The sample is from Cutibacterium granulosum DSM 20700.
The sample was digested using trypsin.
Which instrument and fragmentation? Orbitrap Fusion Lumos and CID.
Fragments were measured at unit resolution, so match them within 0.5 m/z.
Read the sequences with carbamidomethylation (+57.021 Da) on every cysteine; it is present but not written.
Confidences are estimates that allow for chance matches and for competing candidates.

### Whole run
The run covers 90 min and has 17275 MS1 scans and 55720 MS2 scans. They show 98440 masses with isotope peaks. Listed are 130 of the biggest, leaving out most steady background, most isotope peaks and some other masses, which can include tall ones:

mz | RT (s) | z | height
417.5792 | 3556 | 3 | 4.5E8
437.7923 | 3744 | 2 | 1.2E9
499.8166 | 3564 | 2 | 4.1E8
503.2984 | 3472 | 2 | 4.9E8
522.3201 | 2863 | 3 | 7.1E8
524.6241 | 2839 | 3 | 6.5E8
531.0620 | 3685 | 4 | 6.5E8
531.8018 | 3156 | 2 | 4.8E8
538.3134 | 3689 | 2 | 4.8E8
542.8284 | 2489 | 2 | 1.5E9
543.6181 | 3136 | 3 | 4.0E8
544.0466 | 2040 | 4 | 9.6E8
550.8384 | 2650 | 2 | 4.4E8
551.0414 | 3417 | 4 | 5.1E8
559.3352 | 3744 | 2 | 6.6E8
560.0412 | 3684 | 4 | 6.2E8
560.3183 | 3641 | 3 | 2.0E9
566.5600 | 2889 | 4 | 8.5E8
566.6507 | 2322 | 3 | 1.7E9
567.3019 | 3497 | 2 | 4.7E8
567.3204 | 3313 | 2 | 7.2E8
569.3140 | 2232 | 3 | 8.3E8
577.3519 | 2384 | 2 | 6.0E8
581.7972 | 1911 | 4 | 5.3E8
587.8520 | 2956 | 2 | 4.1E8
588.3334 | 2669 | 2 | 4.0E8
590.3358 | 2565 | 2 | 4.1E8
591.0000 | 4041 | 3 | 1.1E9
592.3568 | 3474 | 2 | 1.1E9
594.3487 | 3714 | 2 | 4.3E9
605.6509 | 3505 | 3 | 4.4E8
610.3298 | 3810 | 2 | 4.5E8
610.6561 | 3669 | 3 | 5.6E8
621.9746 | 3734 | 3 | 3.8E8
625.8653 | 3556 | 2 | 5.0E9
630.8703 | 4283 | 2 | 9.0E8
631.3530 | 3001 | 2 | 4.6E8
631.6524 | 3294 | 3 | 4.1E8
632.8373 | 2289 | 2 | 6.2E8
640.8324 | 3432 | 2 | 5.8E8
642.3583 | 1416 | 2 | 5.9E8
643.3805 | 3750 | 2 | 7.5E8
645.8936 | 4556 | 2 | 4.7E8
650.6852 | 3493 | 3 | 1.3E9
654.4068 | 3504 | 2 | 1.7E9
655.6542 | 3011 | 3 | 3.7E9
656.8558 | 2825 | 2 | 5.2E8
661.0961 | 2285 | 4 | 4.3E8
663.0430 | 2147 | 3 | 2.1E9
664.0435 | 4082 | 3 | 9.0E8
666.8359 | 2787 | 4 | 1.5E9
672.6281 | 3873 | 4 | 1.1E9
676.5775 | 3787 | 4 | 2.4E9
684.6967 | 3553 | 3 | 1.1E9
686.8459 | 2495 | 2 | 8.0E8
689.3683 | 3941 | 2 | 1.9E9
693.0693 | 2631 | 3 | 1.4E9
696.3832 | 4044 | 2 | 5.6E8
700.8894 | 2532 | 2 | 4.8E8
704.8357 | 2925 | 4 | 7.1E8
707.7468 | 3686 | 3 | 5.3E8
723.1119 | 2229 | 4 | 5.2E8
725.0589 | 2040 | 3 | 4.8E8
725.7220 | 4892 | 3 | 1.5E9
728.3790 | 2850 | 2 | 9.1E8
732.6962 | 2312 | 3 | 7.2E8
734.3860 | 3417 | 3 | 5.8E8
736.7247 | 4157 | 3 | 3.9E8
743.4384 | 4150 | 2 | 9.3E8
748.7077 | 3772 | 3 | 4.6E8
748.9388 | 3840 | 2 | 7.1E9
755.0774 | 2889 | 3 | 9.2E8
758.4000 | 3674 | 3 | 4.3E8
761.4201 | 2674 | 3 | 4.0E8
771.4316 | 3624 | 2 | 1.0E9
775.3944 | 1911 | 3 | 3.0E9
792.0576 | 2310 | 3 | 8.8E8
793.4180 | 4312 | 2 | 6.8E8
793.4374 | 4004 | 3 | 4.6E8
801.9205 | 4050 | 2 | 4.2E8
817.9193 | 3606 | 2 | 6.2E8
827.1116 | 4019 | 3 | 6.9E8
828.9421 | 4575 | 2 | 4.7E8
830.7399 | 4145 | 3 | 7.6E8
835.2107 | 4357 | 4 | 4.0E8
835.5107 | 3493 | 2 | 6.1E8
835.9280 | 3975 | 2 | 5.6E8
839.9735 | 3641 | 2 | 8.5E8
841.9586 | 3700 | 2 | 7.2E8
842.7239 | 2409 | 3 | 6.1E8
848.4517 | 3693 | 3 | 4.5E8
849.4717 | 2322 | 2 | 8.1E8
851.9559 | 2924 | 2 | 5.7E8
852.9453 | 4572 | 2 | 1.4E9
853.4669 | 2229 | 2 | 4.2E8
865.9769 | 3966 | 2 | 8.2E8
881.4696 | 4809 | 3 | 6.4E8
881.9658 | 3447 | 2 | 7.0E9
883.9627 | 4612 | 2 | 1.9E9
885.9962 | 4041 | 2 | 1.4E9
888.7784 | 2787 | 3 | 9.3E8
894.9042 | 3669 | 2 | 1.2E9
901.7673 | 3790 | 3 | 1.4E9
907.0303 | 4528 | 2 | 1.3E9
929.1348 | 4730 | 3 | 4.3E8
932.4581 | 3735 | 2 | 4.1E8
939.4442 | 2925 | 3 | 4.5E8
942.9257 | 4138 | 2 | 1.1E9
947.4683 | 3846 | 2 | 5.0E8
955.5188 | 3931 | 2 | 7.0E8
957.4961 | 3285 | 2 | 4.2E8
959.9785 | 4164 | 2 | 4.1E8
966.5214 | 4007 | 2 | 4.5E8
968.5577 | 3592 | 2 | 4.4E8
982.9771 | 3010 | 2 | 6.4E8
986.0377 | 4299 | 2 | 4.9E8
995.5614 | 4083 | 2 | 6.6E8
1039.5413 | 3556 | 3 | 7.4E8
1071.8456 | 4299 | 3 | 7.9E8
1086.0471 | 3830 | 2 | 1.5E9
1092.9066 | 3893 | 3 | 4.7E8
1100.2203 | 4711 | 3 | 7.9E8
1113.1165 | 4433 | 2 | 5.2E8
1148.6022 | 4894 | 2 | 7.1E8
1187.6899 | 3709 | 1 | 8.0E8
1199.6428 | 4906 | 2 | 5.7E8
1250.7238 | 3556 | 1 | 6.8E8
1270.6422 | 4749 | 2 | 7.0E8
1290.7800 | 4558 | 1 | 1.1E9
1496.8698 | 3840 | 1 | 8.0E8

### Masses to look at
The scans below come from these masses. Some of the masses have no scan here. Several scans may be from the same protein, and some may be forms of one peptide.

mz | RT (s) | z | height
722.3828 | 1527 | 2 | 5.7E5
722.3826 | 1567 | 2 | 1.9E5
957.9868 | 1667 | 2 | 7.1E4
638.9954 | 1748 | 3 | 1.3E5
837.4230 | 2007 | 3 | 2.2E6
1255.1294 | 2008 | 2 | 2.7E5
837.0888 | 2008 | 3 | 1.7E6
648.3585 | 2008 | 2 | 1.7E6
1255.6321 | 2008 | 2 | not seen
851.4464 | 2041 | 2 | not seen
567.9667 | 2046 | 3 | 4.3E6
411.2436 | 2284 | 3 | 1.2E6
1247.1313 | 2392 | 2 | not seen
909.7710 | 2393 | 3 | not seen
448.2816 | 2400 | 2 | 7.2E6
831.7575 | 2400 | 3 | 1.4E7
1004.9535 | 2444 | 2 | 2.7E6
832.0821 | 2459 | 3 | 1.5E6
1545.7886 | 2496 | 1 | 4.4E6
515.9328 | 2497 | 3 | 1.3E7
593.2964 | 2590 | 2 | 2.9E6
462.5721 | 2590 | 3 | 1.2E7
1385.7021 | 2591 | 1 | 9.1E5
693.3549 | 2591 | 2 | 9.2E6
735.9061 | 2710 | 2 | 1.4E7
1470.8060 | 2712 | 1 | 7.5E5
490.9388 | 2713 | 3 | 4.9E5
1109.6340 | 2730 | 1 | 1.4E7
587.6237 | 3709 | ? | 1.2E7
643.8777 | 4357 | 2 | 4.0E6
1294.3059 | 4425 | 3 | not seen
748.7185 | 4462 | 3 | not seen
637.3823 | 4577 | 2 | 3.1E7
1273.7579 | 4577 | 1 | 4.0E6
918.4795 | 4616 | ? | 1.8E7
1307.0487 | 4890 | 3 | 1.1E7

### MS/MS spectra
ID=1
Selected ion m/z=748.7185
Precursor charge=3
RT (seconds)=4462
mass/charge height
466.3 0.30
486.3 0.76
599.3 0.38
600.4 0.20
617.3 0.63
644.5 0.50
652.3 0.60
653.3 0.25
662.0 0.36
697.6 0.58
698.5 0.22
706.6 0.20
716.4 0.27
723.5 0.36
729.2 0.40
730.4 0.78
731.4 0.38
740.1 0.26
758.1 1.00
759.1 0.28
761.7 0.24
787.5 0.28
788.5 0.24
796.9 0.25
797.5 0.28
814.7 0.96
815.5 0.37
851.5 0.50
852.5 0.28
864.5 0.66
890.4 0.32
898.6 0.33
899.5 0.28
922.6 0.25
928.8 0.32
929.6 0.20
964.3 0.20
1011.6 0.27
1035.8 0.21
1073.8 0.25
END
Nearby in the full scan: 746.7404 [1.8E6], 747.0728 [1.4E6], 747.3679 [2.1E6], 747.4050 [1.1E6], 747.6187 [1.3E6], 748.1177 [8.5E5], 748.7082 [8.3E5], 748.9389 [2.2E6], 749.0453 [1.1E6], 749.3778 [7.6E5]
Putative peptide: DRAELPAIDDLIAGAAWYQR
Assignment confidence: 0.85
Other contenders: another sequence or form - 0.15
What each peak is: y4 = 652.3, b13²⁺ = 697.6, y7 = 851.5, b12²⁺ = 662.0, y5 = 723.5, b17²⁺ = 890.4, y3 = 466.3, y7+i = 852.5, y4+i = 653.3, b16²⁺ = 796.9, y8 = 922.6, b15²⁺ = 761.7, b19²⁺ or y9 = 1035.8

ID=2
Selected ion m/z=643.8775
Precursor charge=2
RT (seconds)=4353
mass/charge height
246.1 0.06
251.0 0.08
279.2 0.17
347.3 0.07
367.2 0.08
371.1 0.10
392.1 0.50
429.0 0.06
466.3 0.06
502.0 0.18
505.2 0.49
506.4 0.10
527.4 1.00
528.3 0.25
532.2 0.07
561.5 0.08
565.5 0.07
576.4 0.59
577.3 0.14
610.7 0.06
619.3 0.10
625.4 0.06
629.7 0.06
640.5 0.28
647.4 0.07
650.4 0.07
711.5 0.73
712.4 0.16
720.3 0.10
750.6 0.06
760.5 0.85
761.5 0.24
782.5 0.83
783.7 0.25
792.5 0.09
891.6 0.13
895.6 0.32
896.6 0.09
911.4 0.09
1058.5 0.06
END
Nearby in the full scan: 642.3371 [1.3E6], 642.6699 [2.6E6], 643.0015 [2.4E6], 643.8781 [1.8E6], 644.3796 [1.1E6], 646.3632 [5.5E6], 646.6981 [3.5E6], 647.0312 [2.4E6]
Putative peptide: DYLLAAIPALAR
Assignment confidence: 0.99
Other contenders: none in contention
What each peak is: y5 = 527.4, b7 = 760.5, y8 = 782.5, y7 = 711.5, b5 = 576.4, b3 = 392.1, b4 = 505.2, y9 = 895.6, y6 = 640.5, y5+i = 528.3, y8+i = 783.7, b7+i = 761.5, b2 = 279.2, y7+i = 712.4, b5+i = 577.3, b4+i = 506.4, y9+i = 896.6, a2 = 251.0, b6 = 647.4, y2 = 246.1

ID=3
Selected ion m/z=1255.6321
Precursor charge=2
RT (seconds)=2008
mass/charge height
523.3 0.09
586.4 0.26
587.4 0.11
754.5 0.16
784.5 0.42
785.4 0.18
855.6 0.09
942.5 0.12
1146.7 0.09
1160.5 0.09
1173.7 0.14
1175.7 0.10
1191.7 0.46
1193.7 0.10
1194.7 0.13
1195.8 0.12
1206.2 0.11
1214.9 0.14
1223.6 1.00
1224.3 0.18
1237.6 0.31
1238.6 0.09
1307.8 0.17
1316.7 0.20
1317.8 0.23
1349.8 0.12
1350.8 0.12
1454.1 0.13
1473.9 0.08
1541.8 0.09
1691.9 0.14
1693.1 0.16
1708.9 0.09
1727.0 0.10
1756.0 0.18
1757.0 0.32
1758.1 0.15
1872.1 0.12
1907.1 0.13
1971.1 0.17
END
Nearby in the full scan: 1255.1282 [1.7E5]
Putative peptide: GGQVVVVDGGTSHGVAM[Oxidation]SAPTPGASVR at M+1
Assignment confidence: 0.90
Other contenders: none in contention
What each peak is: y8 = 784.5, y6 = 586.4, y14 = 1316.7, y8+i = 785.4, y19 = 1756.0, b8 = 754.5, b21-NH3 = 1907.1, y10 = 942.5, b15+i = 1350.8, b15 = 1349.8, y6+i = 587.4, b13 = 1193.7, b13-H2O = 1175.7, b6-NH3 = 523.3, y12 = 1160.5, y9 = 855.6, b19-NH3 = 1708.9

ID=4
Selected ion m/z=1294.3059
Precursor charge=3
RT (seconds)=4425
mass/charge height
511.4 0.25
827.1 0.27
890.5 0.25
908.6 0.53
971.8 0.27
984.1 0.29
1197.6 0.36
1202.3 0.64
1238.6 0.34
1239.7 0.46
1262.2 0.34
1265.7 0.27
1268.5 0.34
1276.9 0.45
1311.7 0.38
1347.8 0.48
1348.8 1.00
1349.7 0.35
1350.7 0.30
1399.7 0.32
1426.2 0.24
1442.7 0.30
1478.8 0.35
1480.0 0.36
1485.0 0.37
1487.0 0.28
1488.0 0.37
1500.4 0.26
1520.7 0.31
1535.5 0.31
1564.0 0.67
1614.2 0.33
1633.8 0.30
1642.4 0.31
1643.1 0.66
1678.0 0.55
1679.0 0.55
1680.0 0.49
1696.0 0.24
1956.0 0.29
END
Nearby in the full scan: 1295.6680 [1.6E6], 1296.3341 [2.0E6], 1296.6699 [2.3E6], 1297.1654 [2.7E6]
Putative peptide: ILDLAAGTGTSSATFAACGAEVYPTDISLGMLEVGHQ[Deamidated]R
Assignment confidence: 0.25
Other contenders: ILDLAAGTGTSSATFAACGAEVYPTDISLGMLEVGHQR at M+1 - 0.15; another sequence or form - 0.60
What each peak is for the leading candidate: y30²⁺ = 1564.0, y32²⁺ or b33²⁺ = 1643.1, y22²⁺ = 1202.3, y33²⁺ = 1678.0, y25³⁺ = 908.6, y24²⁺ = 1311.7, y28²⁺ = 1485.0, y23²⁺ = 1238.6, b26-H2O²⁺ = 1262.2, y31²⁺ = 1614.2, y29²⁺ = 1535.5, b33-H2O²⁺ or y32-H2O²⁺ = 1633.8

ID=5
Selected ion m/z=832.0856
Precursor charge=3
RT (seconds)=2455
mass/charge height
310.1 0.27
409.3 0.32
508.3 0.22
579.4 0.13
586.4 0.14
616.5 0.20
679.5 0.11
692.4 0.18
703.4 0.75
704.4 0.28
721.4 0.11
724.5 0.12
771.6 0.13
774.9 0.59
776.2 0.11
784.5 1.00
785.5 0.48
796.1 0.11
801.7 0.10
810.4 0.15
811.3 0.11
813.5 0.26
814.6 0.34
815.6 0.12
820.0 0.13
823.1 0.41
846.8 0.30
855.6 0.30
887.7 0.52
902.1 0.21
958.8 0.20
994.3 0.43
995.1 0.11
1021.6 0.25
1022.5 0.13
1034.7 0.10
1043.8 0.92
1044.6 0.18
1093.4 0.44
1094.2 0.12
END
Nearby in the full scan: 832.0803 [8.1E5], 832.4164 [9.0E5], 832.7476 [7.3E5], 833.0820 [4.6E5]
Putative peptide: no reliable match

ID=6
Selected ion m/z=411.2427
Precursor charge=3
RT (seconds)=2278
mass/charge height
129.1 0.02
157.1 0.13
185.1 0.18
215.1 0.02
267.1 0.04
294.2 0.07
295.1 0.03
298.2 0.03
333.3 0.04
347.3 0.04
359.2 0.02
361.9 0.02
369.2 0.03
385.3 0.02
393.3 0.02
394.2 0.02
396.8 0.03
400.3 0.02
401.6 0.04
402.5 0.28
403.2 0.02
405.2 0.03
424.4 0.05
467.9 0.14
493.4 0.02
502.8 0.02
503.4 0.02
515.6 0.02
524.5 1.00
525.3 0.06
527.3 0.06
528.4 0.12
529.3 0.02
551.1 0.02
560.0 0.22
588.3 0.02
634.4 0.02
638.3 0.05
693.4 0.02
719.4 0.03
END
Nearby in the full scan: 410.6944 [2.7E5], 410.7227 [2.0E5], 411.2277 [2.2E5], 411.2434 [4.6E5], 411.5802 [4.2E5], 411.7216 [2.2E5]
Putative peptide: LALSPFSVGGRK
Assignment confidence: 0.70
Other contenders: another sequence or form - 0.30
What each peak is: y10²⁺ = 524.5, y11²⁺ = 560.0, b2 = 185.1, y9²⁺ = 467.9, a2 = 157.1, y8²⁺ = 424.4, b3 = 298.2, b4 = 385.3

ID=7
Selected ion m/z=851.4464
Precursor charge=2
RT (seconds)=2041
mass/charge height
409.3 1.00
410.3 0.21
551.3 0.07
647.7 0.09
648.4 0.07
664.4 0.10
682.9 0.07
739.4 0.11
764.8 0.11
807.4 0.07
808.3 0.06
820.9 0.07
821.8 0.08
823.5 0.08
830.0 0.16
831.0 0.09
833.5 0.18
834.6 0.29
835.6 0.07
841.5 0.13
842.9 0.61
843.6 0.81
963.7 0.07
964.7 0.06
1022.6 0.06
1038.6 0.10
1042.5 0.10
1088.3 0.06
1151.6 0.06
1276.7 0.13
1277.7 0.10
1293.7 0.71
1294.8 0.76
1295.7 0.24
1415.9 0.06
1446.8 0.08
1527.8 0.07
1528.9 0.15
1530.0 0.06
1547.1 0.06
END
Putative peptide: RVGTHLWLGGTDAYR
Assignment confidence: 0.99
Other contenders: none in contention
What each peak is: y3 = 409.3, b12 = 1293.7, prec-H2O²⁺ = 842.9, y3+i = 410.3, b7-NH3 = 833.5, b12-NH3 = 1276.7, y7 = 739.4, b6 or y6-H2O = 664.4, b12-NH3+i = 1277.7, y9 = 1038.6, y13 = 1446.8, b8 = 963.7, b13²⁺ = 682.9, b5 = 551.3, y10 = 1151.6

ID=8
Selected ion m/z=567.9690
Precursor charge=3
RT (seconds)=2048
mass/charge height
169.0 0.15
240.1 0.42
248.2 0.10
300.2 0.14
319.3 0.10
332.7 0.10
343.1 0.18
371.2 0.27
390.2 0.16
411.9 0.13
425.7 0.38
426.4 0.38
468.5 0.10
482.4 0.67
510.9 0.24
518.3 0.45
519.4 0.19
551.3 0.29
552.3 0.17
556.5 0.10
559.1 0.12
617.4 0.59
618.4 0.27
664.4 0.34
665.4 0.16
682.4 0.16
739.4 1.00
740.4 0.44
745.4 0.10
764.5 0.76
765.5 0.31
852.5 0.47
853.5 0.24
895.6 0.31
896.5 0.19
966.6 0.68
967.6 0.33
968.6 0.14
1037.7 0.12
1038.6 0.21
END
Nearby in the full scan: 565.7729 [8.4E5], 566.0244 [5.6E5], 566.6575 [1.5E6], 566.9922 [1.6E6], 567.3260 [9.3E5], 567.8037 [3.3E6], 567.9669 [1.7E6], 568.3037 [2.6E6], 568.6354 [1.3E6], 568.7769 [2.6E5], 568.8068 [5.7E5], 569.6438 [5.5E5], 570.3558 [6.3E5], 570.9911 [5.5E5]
The same neutral mass as scan 7, in a different charge state and at about the same time. The peaks in common include that scan's b5, y7 and y9.
Putative peptide: RVGTHLWLGGTDAYR
Assignment confidence: 0.90
Other contenders: none in contention
What each peak is: y7 = 739.4, b14²⁺ = 764.5, b8²⁺ = 482.4, y8 = 852.5, y7+i = 740.4, b7²⁺ = 425.7, b6 = 664.4, b5 = 551.3, y8+i = 853.5, b9²⁺ or y9-H2O²⁺ = 510.9, y9 = 1038.6, y6 = 682.4, b6+i = 665.4

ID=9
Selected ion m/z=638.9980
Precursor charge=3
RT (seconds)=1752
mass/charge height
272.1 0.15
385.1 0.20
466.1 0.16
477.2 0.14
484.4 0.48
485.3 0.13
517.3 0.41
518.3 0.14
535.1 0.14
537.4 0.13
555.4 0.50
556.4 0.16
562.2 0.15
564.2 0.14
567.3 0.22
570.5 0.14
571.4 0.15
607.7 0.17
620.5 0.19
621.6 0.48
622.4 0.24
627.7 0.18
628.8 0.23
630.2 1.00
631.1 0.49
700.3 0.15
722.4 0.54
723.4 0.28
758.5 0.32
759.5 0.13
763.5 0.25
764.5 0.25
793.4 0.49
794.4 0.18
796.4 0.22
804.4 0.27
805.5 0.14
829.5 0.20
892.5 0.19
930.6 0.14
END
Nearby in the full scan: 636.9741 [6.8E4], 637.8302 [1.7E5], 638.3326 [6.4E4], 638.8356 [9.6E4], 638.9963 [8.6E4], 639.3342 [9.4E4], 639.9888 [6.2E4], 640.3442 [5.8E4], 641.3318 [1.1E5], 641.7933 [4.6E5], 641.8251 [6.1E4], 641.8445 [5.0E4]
Putative peptide: EADRVTQNATAQIDVQR
Assignment confidence: 0.90
Other contenders: none in contention
What each peak is: y5 = 630.2, y13²⁺ = 722.4, y5+i = 631.1, b9-H2O²⁺ = 484.4, y4 = 517.3, y6 = 758.5, y7 = 829.5, y3-NH3 = 385.1, y8²⁺ = 466.1, b13²⁺ = 700.3, b5 = 571.4, b11-H2O²⁺ = 570.5, y4+i = 518.3, y8 = 930.6, y6+i = 759.5

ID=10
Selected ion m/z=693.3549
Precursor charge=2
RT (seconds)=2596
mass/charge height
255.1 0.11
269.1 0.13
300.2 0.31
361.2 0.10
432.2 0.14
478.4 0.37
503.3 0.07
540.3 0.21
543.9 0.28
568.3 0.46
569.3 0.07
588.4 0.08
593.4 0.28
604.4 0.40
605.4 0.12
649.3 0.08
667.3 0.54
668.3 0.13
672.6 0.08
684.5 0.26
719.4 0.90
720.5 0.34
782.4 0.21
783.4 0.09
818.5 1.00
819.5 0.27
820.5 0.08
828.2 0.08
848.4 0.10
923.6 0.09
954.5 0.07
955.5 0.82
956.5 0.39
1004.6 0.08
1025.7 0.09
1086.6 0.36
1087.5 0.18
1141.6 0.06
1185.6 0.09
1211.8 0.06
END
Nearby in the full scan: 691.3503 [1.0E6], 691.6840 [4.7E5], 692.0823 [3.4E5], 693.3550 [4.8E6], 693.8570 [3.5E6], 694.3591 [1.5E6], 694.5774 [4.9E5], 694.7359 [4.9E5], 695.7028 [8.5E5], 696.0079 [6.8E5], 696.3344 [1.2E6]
Putative peptide: SLVMHVDTAAWR
Assignment confidence: 0.99
Other contenders: none in contention
What each peak is: y7 = 818.5, y6 = 719.4, y8 = 955.5, b6 = 667.3, b5 = 568.3, y5 = 604.4, y8+i = 956.5, y8²⁺ = 478.4, y9 = 1086.6, y6+i = 720.5, b3 = 300.2, y9²⁺ = 543.9, y10²⁺ = 593.4, y7+i = 819.5, prec-H2O²⁺ = 684.5, a5 = 540.3, b7 = 782.4, y9+i = 1087.5, y3 = 432.2, b6+i = 668.3, y5+i = 605.4, y2 = 361.2, y10 = 1185.6, b10 = 1025.7, b7+i = 783.4, b6-H2O = 649.3, b9 = 954.5, y4 = 503.3, b5+i = 569.3, b11 = 1211.8

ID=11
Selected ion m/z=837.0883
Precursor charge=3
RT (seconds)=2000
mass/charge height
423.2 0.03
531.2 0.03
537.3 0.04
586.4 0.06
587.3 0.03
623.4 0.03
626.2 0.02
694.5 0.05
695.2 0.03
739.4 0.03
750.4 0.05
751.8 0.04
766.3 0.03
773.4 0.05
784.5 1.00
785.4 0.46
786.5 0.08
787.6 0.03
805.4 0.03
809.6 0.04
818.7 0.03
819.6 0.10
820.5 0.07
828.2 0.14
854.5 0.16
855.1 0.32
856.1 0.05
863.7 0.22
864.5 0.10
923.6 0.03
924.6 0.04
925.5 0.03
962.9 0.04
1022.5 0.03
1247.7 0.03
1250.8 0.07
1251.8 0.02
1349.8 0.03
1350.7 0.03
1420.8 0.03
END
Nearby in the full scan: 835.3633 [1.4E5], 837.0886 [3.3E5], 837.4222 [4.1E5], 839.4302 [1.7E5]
Putative peptide: GGQVVVVDGGTSHGVAM[Oxidation]SAPTPGASVR
Assignment confidence: 0.60
Other contenders: another sequence or form - 0.40
What each peak is: y8 = 784.5, y8+i = 785.4, b19²⁺ = 863.7, b19-H2O²⁺ = 854.5, b18²⁺ = 828.2, b14 = 1250.8, y6 = 586.4, y10-H2O = 924.6, b15 = 1349.8, b5-H2O = 423.2, b16 = 1420.8, y6+i = 587.3, b15+i = 1350.7, b14+i = 1251.8, b14²⁺ = 626.2

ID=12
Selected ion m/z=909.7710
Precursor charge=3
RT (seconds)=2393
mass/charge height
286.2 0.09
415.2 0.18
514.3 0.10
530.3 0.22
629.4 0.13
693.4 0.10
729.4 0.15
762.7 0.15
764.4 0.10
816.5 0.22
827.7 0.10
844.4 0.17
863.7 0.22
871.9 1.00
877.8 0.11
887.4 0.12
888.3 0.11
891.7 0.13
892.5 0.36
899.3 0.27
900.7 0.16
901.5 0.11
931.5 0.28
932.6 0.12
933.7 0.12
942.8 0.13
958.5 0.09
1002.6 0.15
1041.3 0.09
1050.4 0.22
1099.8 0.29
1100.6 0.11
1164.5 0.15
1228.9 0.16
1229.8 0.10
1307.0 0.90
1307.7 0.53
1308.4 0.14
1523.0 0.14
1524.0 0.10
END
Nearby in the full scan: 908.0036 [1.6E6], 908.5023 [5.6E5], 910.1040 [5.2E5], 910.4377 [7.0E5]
Putative peptide: FISELEQQPAHDSTAAASSQVEERP
Assignment confidence: 0.90
Other contenders: none in contention
What each peak is: b24³⁺ = 871.9, b24²⁺ = 1307.0, b21²⁺ = 1099.8, y8 = 931.5, b17²⁺ = 899.3, b16²⁺ = 863.7, y4 = 530.3, b20²⁺ = 1050.4, y7 = 844.4, b23²⁺ = 1228.9, b22²⁺ = 1164.5, y9 = 1002.6, y5 = 629.4, b18²⁺ = 942.8, b18-H2O²⁺ = 933.7, y8+i = 932.6, b8-NH3 = 958.5, b20-H2O²⁺ = 1041.3

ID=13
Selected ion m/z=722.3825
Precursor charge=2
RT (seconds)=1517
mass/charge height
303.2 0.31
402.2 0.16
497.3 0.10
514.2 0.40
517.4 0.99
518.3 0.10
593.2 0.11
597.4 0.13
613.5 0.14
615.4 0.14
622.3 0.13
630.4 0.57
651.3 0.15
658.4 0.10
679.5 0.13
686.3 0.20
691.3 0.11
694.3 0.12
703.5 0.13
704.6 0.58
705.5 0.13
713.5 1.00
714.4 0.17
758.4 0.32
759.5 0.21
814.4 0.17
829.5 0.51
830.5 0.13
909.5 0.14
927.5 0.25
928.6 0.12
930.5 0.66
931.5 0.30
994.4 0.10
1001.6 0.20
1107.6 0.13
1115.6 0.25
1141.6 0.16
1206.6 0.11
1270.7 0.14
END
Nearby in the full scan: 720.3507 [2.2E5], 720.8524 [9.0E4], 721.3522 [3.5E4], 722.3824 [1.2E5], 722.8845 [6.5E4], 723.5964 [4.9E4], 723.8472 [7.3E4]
Compared with scan 9, this peptide measures about 471.22 Da lighter. The peaks in common include scan 9's y4, y5, y6, y7 and y8.
Putative peptide: VTQNATAQIDVQR
Assignment confidence: 0.99
Other contenders: none in contention
What each peak is: prec-H2O²⁺ = 713.5, y4 = 517.4, y8 = 930.5, y5 = 630.4, y7 = 829.5, b5 = 514.2, y6 = 758.4, y2 = 303.2, y8+i = 931.5, b9 = 927.5, y10 = 1115.6, b7 = 686.3, y9 = 1001.6, b8 = 814.4, b11 = 1141.6, y3 = 402.2, b9-H2O = 909.5, b6 = 615.4, y11²⁺ = 622.3, b6-H2O = 597.4, y7+i = 830.5, b9+i = 928.6, a7 = 658.4, y4+i = 518.3, b5-NH3 = 497.3

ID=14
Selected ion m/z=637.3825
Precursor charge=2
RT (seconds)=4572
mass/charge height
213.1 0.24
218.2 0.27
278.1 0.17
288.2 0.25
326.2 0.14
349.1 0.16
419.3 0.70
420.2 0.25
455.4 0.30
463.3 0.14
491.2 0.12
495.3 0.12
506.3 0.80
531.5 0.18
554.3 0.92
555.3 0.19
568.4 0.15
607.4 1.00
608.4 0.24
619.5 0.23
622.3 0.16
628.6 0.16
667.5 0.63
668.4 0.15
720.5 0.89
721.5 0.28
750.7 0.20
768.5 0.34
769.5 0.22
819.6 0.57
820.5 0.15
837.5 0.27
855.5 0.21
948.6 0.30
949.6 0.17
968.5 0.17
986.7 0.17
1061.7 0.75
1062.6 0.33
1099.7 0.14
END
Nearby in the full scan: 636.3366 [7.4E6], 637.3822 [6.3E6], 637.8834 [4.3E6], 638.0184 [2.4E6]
Putative peptide: VILEVLTSMLR
Assignment confidence: 0.99
Other contenders: none in contention
What each peak is: y5 = 607.4, b5 = 554.3, y6 = 720.5, y4 = 506.3, y9 = 1061.7, y3 = 419.3, b6 = 667.5, y7 = 819.6, b7 = 768.5, y9+i = 1062.6, y8 = 948.6, b4 = 455.4, y6+i = 721.5, b8-H2O = 837.5, y3+i = 420.2, y2 = 288.2, y5+i = 608.4, b2 = 213.1, b7+i = 769.5, b8 = 855.5, b5+i = 555.3, y9²⁺ = 531.5, b9 = 986.7, y8+i = 949.6, prec-H2O²⁺ = 628.6, b6+i = 668.4, y7+i = 820.5, b3 = 326.2, b10 = 1099.7

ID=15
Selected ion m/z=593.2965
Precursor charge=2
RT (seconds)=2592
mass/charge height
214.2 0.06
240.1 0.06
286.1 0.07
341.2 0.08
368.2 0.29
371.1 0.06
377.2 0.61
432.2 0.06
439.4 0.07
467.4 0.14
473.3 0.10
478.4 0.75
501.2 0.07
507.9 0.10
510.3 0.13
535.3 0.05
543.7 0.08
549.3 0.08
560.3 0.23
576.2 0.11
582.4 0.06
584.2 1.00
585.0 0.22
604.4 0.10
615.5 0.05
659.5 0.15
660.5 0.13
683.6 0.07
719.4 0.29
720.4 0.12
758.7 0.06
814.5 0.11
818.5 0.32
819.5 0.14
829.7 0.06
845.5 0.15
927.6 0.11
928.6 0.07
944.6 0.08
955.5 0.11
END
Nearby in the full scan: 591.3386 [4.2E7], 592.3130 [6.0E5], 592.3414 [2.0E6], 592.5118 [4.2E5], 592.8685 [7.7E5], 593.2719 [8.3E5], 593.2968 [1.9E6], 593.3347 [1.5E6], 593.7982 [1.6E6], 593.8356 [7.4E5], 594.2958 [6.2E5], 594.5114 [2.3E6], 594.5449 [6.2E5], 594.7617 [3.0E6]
Against scan 10, the neutral mass is about 200.12 Da lighter. The two peak together, so the shorter may have broken off the longer in the ion source. Recurring here: that scan's y3, y5, y6, y7, y8 and y8²⁺. Shifted by that mass: scan 10's b5 to 368.2 (b3 here), b6 to 467.4 (b4 here), b7 to 582.4 (b5 here).
Putative peptide: VMHVDTAAWR
Assignment confidence: 0.99
Other contenders: none in contention
What each peak is: prec-H2O²⁺ = 584.2, y8²⁺ = 478.4, y7 = 818.5, y6 = 719.4, b3 = 368.2, b4 = 467.4, y7+i = 819.5, y6+i = 720.4, y8 = 955.5, y5 = 604.4, a4 = 439.4, y3 = 432.2, b5 = 582.4, b2-NH3 = 214.2

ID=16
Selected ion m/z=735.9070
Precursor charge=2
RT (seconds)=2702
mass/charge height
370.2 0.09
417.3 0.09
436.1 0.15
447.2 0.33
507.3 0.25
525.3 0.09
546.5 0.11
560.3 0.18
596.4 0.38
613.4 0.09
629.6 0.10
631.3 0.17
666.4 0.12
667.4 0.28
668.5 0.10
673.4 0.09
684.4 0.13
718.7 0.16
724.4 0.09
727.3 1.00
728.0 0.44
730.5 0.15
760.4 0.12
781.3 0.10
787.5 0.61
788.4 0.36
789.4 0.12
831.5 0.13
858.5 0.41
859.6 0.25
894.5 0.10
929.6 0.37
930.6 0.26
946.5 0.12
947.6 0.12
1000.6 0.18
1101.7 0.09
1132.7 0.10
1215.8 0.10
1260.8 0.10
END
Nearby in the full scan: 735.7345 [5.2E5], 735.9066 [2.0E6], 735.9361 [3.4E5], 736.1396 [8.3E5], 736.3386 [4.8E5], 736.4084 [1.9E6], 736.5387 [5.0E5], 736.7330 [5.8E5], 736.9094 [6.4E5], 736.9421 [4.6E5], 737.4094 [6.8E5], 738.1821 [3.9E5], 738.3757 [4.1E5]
Putative peptide: QQLTAAAGGLLNASR
Assignment confidence: 0.99
Other contenders: none in contention
What each peak is: prec-H2O²⁺ = 727.3, y8 = 787.5, y9 = 858.5, b6-NH3 = 596.4, y10 = 929.6, y8+i = 788.4, y4 = 447.2, b7-NH3 = 667.4, y10+i = 930.6, y9+i = 859.6, y11 = 1000.6, y5 = 560.3, y7 = 730.5, b7 = 684.4, b7-H2O = 666.4, b9-NH3 = 781.3, b7-NH3+i = 668.5, b10-NH3 = 894.5, y6 = 673.4, b3 = 370.2, b6 = 613.4, b8-NH3 = 724.4, b5-NH3 = 525.3, y12 = 1101.7

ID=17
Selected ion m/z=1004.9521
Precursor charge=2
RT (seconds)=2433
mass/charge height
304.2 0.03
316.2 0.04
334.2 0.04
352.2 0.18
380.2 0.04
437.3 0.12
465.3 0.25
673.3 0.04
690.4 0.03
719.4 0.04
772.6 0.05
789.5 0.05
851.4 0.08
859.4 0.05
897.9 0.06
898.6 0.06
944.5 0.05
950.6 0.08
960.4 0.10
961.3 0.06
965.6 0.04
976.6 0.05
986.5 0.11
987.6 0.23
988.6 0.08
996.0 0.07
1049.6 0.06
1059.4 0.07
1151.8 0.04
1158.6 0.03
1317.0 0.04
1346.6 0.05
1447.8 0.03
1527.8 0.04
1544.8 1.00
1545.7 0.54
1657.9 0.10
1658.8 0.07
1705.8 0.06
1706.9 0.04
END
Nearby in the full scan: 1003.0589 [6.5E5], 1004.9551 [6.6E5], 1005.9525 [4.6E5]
Putative peptide: unidentified

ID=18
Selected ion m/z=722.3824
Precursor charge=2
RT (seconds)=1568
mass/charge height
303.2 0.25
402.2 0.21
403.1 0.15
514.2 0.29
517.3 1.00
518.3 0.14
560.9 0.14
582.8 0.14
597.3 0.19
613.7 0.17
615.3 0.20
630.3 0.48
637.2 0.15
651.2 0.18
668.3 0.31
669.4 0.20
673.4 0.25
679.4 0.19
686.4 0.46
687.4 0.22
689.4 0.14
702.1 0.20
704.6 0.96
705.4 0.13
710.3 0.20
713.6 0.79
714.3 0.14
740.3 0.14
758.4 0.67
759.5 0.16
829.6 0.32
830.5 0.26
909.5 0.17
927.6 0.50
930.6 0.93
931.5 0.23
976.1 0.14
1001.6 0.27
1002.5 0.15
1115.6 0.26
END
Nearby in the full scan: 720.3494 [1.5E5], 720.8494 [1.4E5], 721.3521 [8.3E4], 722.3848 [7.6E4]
The same precursor as scan 13. Recurring here: scan 13's y3, y4, y5, y6, y7, y8, y9 and y10.
Putative peptide: VTQNATAQIDVQR
Assignment confidence: 0.99
Other contenders: none in contention
What each peak is: y4 = 517.3, y8 = 930.6, prec-H2O²⁺ = 713.6, y6 = 758.4, b9 = 927.6, y5 = 630.3, b7 = 686.4, y7 = 829.6, b7-H2O = 668.3, b5 = 514.2, y9 = 1001.6, y10 = 1115.6, y2 = 303.2, y8+i = 931.5, b7+i = 687.4, y3 = 402.2, b6 = 615.3, b6-H2O = 597.3, b9-H2O = 909.5, y6+i = 759.5, y9+i = 1002.5, y4+i = 518.3

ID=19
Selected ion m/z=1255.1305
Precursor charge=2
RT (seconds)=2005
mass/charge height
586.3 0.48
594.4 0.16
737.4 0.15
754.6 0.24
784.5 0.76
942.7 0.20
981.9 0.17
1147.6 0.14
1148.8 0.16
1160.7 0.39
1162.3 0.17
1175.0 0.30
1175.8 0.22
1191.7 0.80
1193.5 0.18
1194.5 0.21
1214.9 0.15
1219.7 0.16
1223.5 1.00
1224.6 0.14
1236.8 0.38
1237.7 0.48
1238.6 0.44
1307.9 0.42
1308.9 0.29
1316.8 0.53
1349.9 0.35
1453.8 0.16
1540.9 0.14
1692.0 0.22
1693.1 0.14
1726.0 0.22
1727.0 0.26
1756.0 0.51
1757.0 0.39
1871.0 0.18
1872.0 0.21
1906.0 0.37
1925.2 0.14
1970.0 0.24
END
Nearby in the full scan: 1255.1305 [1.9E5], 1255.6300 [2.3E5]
Putative peptide: GGQVVVVDGGTSHGVAM[Oxidation]SAPTPGASVR
Assignment confidence: 0.90
Other contenders: none in contention
What each peak is: y8 = 784.5, y14 = 1316.8, y19 = 1756.0, y6 = 586.3, y12 = 1160.7, y19+i = 1757.0, b21-H2O = 1906.0, b15 = 1349.9, b19+i = 1727.0, y21 = 1970.0, b8 = 754.6, b19 = 1726.0, y20+i = 1872.0, y10 = 942.7, y20 = 1871.0, y15 = 1453.8, b8-NH3 = 737.4, y16 = 1540.9

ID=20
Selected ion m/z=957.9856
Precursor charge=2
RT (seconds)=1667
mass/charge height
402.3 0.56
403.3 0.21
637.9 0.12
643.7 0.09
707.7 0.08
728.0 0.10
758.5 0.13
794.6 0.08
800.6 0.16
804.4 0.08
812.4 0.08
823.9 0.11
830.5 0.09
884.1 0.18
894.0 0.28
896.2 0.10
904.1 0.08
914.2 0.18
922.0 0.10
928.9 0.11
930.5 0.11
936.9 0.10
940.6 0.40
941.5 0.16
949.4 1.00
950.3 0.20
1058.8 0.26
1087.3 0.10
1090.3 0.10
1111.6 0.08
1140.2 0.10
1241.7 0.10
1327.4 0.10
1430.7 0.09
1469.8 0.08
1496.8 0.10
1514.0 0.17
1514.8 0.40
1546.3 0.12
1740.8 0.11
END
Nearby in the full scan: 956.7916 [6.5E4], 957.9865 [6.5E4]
Relative to scan 13, this peptide measures about 471.21 Da heavier. Shared peaks include scan 13's y3, y6 and y8.
Putative peptide: EADRVTQNATAQIDVQR
Assignment confidence: 0.99
Other contenders: none in contention
What each peak is: prec-H2O²⁺ = 949.4, y3 = 402.3, y16²⁺ = 894.0, y3+i = 403.3, b14 = 1514.0, b7 or y14²⁺ = 800.6, y6 = 758.5, y8 = 930.5, b16 = 1740.8, b14-NH3 = 1496.8, y7-NH3 = 812.4

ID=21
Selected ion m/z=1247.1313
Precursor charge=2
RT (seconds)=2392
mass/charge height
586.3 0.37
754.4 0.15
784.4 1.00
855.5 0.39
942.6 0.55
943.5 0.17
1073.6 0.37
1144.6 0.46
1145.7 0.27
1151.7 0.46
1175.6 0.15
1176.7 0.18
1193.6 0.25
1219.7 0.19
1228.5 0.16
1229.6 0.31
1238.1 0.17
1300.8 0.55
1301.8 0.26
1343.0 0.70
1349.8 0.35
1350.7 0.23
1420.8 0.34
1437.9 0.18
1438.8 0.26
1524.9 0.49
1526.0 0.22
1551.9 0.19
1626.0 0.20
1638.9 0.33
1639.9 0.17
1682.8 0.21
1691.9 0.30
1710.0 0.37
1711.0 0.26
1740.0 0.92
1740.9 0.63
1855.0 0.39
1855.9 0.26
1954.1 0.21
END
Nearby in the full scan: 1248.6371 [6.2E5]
Compared with scan 19, the neutral mass is about 16.00 Da lighter. The peaks in common include that scan's b8, b15, y6, y8 and y10. Moved by the same mass: scan 19's b19 to 1710.0, y12 to 1144.6, y14 to 1300.8, y15 to 1437.9, y16 to 1524.9.
Putative peptide: GGQVVVVDGGTSHGVAMSAPTPGASVR
Assignment confidence: 0.99
Other contenders: none in contention
What each peak is: y8 = 784.4, y19 = 1740.0, y19+i = 1740.9, y10 = 942.6, y14 = 1300.8, y16 = 1524.9, y12 = 1144.6, y20 = 1855.0, y9 = 855.5, b19 = 1710.0, y6 = 586.3, y11 = 1073.6, b15 = 1349.8, b16 = 1420.8, b18 = 1638.9, b19-H2O = 1691.9, y12+i = 1145.7, y20+i = 1855.9, b19+i = 1711.0, y14+i = 1301.8, b13 = 1193.6, b15+i = 1350.7, y16+i = 1526.0, y18 = 1682.8, y21 = 1954.1, y17 = 1626.0, b17 = 1551.9, b13-NH3 = 1176.7, y15 = 1437.9, prec-H2O²⁺ = 1238.1, b18+i = 1639.9, y10+i = 943.5, b8 = 754.4, b13-H2O = 1175.6

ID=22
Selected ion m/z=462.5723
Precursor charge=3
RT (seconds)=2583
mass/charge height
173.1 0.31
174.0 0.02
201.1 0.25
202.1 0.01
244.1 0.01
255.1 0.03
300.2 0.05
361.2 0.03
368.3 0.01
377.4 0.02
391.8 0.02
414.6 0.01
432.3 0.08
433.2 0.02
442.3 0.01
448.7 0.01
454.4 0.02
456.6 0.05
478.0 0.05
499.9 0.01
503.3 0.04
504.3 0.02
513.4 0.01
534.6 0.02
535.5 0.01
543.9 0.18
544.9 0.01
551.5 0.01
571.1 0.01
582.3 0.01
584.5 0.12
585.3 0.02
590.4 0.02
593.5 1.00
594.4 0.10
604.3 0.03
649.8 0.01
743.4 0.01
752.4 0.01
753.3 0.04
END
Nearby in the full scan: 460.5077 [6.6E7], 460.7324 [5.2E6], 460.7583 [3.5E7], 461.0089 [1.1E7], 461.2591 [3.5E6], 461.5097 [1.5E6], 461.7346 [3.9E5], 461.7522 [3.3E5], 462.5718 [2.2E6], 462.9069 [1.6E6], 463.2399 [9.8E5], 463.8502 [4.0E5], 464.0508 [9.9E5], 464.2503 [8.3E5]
The same neutral mass as scan 10, at another charge and at about the same time. Recurring here: that scan's b3, y2, y3, y4, y5, y9²⁺ and y10²⁺.
Putative peptide: SLVMHVDTAAWR
Assignment confidence: 0.99
Other contenders: none in contention
What each peak is: y10²⁺ = 593.5, a2 = 173.1, b2 = 201.1, y9²⁺ = 543.9, y10-H2O²⁺ = 584.5, y3 = 432.3, prec-H2O³⁺ = 456.6, b3 = 300.2, y4 = 503.3, y2 = 361.2, y5 = 604.3, b7²⁺ = 391.8, y4+i = 504.3

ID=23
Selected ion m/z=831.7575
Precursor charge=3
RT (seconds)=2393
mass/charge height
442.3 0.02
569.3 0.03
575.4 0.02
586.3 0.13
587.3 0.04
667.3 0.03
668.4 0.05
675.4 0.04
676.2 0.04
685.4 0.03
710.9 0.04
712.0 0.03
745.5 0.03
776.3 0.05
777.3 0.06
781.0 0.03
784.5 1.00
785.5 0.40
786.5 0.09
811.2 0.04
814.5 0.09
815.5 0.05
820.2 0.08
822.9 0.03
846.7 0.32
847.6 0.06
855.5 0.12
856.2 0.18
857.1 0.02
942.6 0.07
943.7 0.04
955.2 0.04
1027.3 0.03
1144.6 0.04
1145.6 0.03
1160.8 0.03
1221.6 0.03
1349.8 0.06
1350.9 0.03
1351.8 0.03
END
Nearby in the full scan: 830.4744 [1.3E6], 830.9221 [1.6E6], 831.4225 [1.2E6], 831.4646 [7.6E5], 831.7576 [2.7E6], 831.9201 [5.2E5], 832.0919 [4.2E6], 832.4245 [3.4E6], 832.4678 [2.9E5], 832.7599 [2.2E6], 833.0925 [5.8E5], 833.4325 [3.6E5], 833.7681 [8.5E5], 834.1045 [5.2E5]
Same neutral mass as scan 21, in a different charge state and at about the same time. The peaks in common include that scan's b15, y6, y8, y10 and y12.
Putative peptide: GGQVVVVDGGTSHGVAMSAPTPGASVR
Assignment confidence: 0.90
Other contenders: none in contention
What each peak is: y8 = 784.5, y8+i = 785.5, b19-H2O²⁺ = 846.7, y6 = 586.3, y9 or b19²⁺ = 855.5, b18²⁺ = 820.2, y10 = 942.6, b15 = 1349.8, b15²⁺ = 675.4, y12 = 1144.6, y6+i = 587.3, y10+i = 943.7, b15+i = 1350.9, y12+i = 1145.6, y6-NH3 = 569.3, y22²⁺ = 1027.3

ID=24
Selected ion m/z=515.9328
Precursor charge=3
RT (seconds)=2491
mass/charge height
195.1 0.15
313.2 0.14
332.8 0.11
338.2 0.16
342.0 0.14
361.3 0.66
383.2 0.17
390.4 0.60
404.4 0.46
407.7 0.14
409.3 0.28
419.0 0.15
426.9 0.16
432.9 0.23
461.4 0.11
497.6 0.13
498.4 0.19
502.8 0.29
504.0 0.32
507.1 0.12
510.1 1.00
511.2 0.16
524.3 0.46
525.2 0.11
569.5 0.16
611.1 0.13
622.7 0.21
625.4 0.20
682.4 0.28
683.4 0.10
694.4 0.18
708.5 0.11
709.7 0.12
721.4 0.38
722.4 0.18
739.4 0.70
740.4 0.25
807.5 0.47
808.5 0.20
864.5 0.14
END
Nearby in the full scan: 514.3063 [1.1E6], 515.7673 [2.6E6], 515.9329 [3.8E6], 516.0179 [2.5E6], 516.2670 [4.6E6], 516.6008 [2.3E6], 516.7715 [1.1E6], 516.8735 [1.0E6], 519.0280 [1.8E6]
Compared with scan 7, the neutral mass is about 156.10 Da lighter. Recurring here: that scan's y3 and y7. Moved by the same mass: scan 7's b8 to 807.5 (b7 here).
Putative peptide: VGTHLWLGGTDAYR
Assignment confidence: 0.99
Other contenders: none in contention
What each peak is: prec-H2O³⁺ = 510.1, y7 = 739.4, b7 = 807.5, b7²⁺ = 404.4, y4 = 524.3, b10-H2O²⁺ = 502.8, y6 = 682.4, y3 = 409.3, y7+i = 740.4, b8²⁺ = 432.9, b7+i = 808.5, y5 = 625.4, b6 = 694.4, b11²⁺ = 569.5, y2 = 338.2, y8²⁺ = 426.9, b8 = 864.5, y5²⁺ = 313.2, y4+i = 525.2, b9²⁺ = 461.4, y6+i = 683.4

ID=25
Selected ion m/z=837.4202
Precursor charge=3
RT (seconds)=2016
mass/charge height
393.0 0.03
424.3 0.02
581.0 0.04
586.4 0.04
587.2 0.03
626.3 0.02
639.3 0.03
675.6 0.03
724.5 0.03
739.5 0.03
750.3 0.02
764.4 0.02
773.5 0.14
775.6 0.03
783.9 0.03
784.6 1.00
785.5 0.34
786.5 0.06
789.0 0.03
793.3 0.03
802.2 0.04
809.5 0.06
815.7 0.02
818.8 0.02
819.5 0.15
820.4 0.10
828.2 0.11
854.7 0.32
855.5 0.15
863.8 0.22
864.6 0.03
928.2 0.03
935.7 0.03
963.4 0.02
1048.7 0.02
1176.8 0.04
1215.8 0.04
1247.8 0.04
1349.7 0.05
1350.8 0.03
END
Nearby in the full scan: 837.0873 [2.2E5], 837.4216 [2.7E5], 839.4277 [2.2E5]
Putative peptide: GGQVVVVDGGTSHGVAM[Oxidation]SAPTPGASVR at M+1
Assignment confidence: 0.55
Other contenders: another sequence or form - 0.45
What each peak is: y8 or b17²⁺ = 784.6, b19-H2O²⁺ = 854.7, b19²⁺ = 863.8, b18²⁺ = 828.2, b15 = 1349.7, y6 = 586.4, y12²⁺ = 581.0, b15+i = 1350.8, b15²⁺ = 675.6, b7 = 639.3, b5-NH3 = 424.3

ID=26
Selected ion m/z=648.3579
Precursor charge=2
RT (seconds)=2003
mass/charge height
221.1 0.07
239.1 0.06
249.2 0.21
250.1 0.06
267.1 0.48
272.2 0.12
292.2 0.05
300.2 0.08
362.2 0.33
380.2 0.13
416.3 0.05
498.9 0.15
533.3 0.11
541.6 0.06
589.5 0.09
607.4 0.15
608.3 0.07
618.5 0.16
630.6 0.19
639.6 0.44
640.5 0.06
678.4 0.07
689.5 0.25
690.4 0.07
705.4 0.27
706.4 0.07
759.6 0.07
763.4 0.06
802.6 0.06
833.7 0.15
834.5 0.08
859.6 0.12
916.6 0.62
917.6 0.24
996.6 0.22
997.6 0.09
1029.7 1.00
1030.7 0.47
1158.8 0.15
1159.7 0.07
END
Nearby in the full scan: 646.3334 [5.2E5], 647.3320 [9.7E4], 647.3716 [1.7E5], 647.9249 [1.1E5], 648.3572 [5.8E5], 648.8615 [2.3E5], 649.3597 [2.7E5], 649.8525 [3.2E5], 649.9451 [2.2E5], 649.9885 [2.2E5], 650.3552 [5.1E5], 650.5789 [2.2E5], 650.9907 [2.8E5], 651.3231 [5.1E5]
Putative peptide: HEIGGLATTLAGR
Assignment confidence: 0.99
Other contenders: none in contention
What each peak is: y11 = 1029.7, y10 = 916.6, b2 = 267.1, y11+i = 1030.7, prec-H2O²⁺ = 639.6, b3-H2O = 362.2, y7 = 689.5, y10+i = 917.6, b2-H2O = 249.2, y6 = 618.5, b6 = 607.4, y12 = 1158.8, b3 = 380.2, y9 = 859.6, b6-H2O = 589.5, y7+i = 690.4, y12+i = 1159.7, b6+i = 608.3, b7 = 678.4, a2 = 239.1, y8 = 802.6, y4 = 416.3

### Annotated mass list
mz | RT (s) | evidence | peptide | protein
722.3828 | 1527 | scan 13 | VTQNATAQIDVQR | atpF
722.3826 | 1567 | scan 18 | VTQNATAQIDVQR | atpF
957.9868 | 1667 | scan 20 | EADRVTQNATAQIDVQR | atpF
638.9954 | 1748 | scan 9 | EADRVTQNATAQIDVQR | atpF
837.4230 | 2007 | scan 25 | GGQVVVVDGGTSHGVAM[Oxidation]SAPTPGASVR at M+1 (uncertain) | Alanine racemase, N-terminal domain-containing protein (U1FEG0), if the peptide is right
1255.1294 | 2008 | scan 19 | GGQVVVVDGGTSHGVAM[Oxidation]SAPTPGASVR | Alanine racemase, N-terminal domain-containing protein (U1FEG0)
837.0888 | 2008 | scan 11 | GGQVVVVDGGTSHGVAM[Oxidation]SAPTPGASVR (uncertain) | Alanine racemase, N-terminal domain-containing protein (U1FEG0), if the peptide is right
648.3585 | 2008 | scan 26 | HEIGGLATTLAGR | atpF
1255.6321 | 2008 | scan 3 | GGQVVVVDGGTSHGVAM[Oxidation]SAPTPGASVR at M+1 | Alanine racemase, N-terminal domain-containing protein (U1FEG0)
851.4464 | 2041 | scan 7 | RVGTHLWLGGTDAYR | Alanine racemase, N-terminal domain-containing protein (U1FEG0)
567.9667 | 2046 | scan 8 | RVGTHLWLGGTDAYR | Alanine racemase, N-terminal domain-containing protein (U1FEG0)
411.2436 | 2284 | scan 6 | LALSPFSVGGRK (uncertain) | Alanine racemase, N-terminal domain-containing protein (U1FEG0), if the peptide is right
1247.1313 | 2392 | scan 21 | GGQVVVVDGGTSHGVAMSAPTPGASVR | Alanine racemase, N-terminal domain-containing protein (U1FEG0)
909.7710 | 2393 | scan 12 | FISELEQQPAHDSTAAASSQVEERP | atpF
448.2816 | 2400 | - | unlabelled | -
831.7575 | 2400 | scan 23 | GGQVVVVDGGTSHGVAMSAPTPGASVR | Alanine racemase, N-terminal domain-containing protein (U1FEG0)
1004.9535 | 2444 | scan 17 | unlabelled | -
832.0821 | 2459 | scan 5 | unlabelled | -
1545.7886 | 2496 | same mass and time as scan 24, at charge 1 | VGTHLWLGGTDAYR | Alanine racemase, N-terminal domain-containing protein (U1FEG0)
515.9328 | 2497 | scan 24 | VGTHLWLGGTDAYR | Alanine racemase, N-terminal domain-containing protein (U1FEG0)
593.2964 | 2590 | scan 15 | VMHVDTAAWR | Alanine racemase, N-terminal domain-containing protein (U1FEG0)
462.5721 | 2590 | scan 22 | SLVMHVDTAAWR | Alanine racemase, N-terminal domain-containing protein (U1FEG0)
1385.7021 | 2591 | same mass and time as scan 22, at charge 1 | SLVMHVDTAAWR | Alanine racemase, N-terminal domain-containing protein (U1FEG0)
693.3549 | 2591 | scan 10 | SLVMHVDTAAWR | Alanine racemase, N-terminal domain-containing protein (U1FEG0)
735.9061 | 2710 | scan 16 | QQLTAAAGGLLNASR | Alanine racemase, N-terminal domain-containing protein (U1FEG0)
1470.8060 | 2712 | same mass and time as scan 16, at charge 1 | QQLTAAAGGLLNASR | Alanine racemase, N-terminal domain-containing protein (U1FEG0)
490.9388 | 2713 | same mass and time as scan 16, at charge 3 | QQLTAAAGGLLNASR | Alanine racemase, N-terminal domain-containing protein (U1FEG0)
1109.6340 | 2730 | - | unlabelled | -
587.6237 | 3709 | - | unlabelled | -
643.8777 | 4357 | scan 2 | DYLLAAIPALAR | menG
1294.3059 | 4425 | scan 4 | ILDLAAGTGTSSATFAACGAEVYPTDISLGMLEVGHQ[Deamidated]R (only a guess) | menG, if the peptide is right
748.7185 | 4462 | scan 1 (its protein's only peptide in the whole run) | DRAELPAIDDLIAGAAWYQR | Respiratory-chain NADH dehydrogenase, 30 Kd subunit (U1GA18) (rests on one peptide)
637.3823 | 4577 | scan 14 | VILEVLTSMLR | Alanine racemase, N-terminal domain-containing protein (U1FEG0)
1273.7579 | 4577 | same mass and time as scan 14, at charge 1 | VILEVLTSMLR | Alanine racemase, N-terminal domain-containing protein (U1FEG0)
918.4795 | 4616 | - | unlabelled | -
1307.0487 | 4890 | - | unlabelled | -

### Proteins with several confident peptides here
- Scans 3, 7, 8, 10, 14, 15, 16, 19, 21, 22, 23 and 24: 7 peptides of Alanine racemase, N-terminal domain-containing protein (H641_02753, U1FEG0). These scans cover residues 2-13, 123-133, 210-224 and 253-294 of its 351 residues. Scans 6, 11 and 25 may belong here too.
- Scans 9, 12, 13, 18, 20 and 26: 4 peptides of ATP synthase subunit b (atpF, U1FFH3). These scans cover residues 127-143, 152-164 and 183-207 of its 207 residues.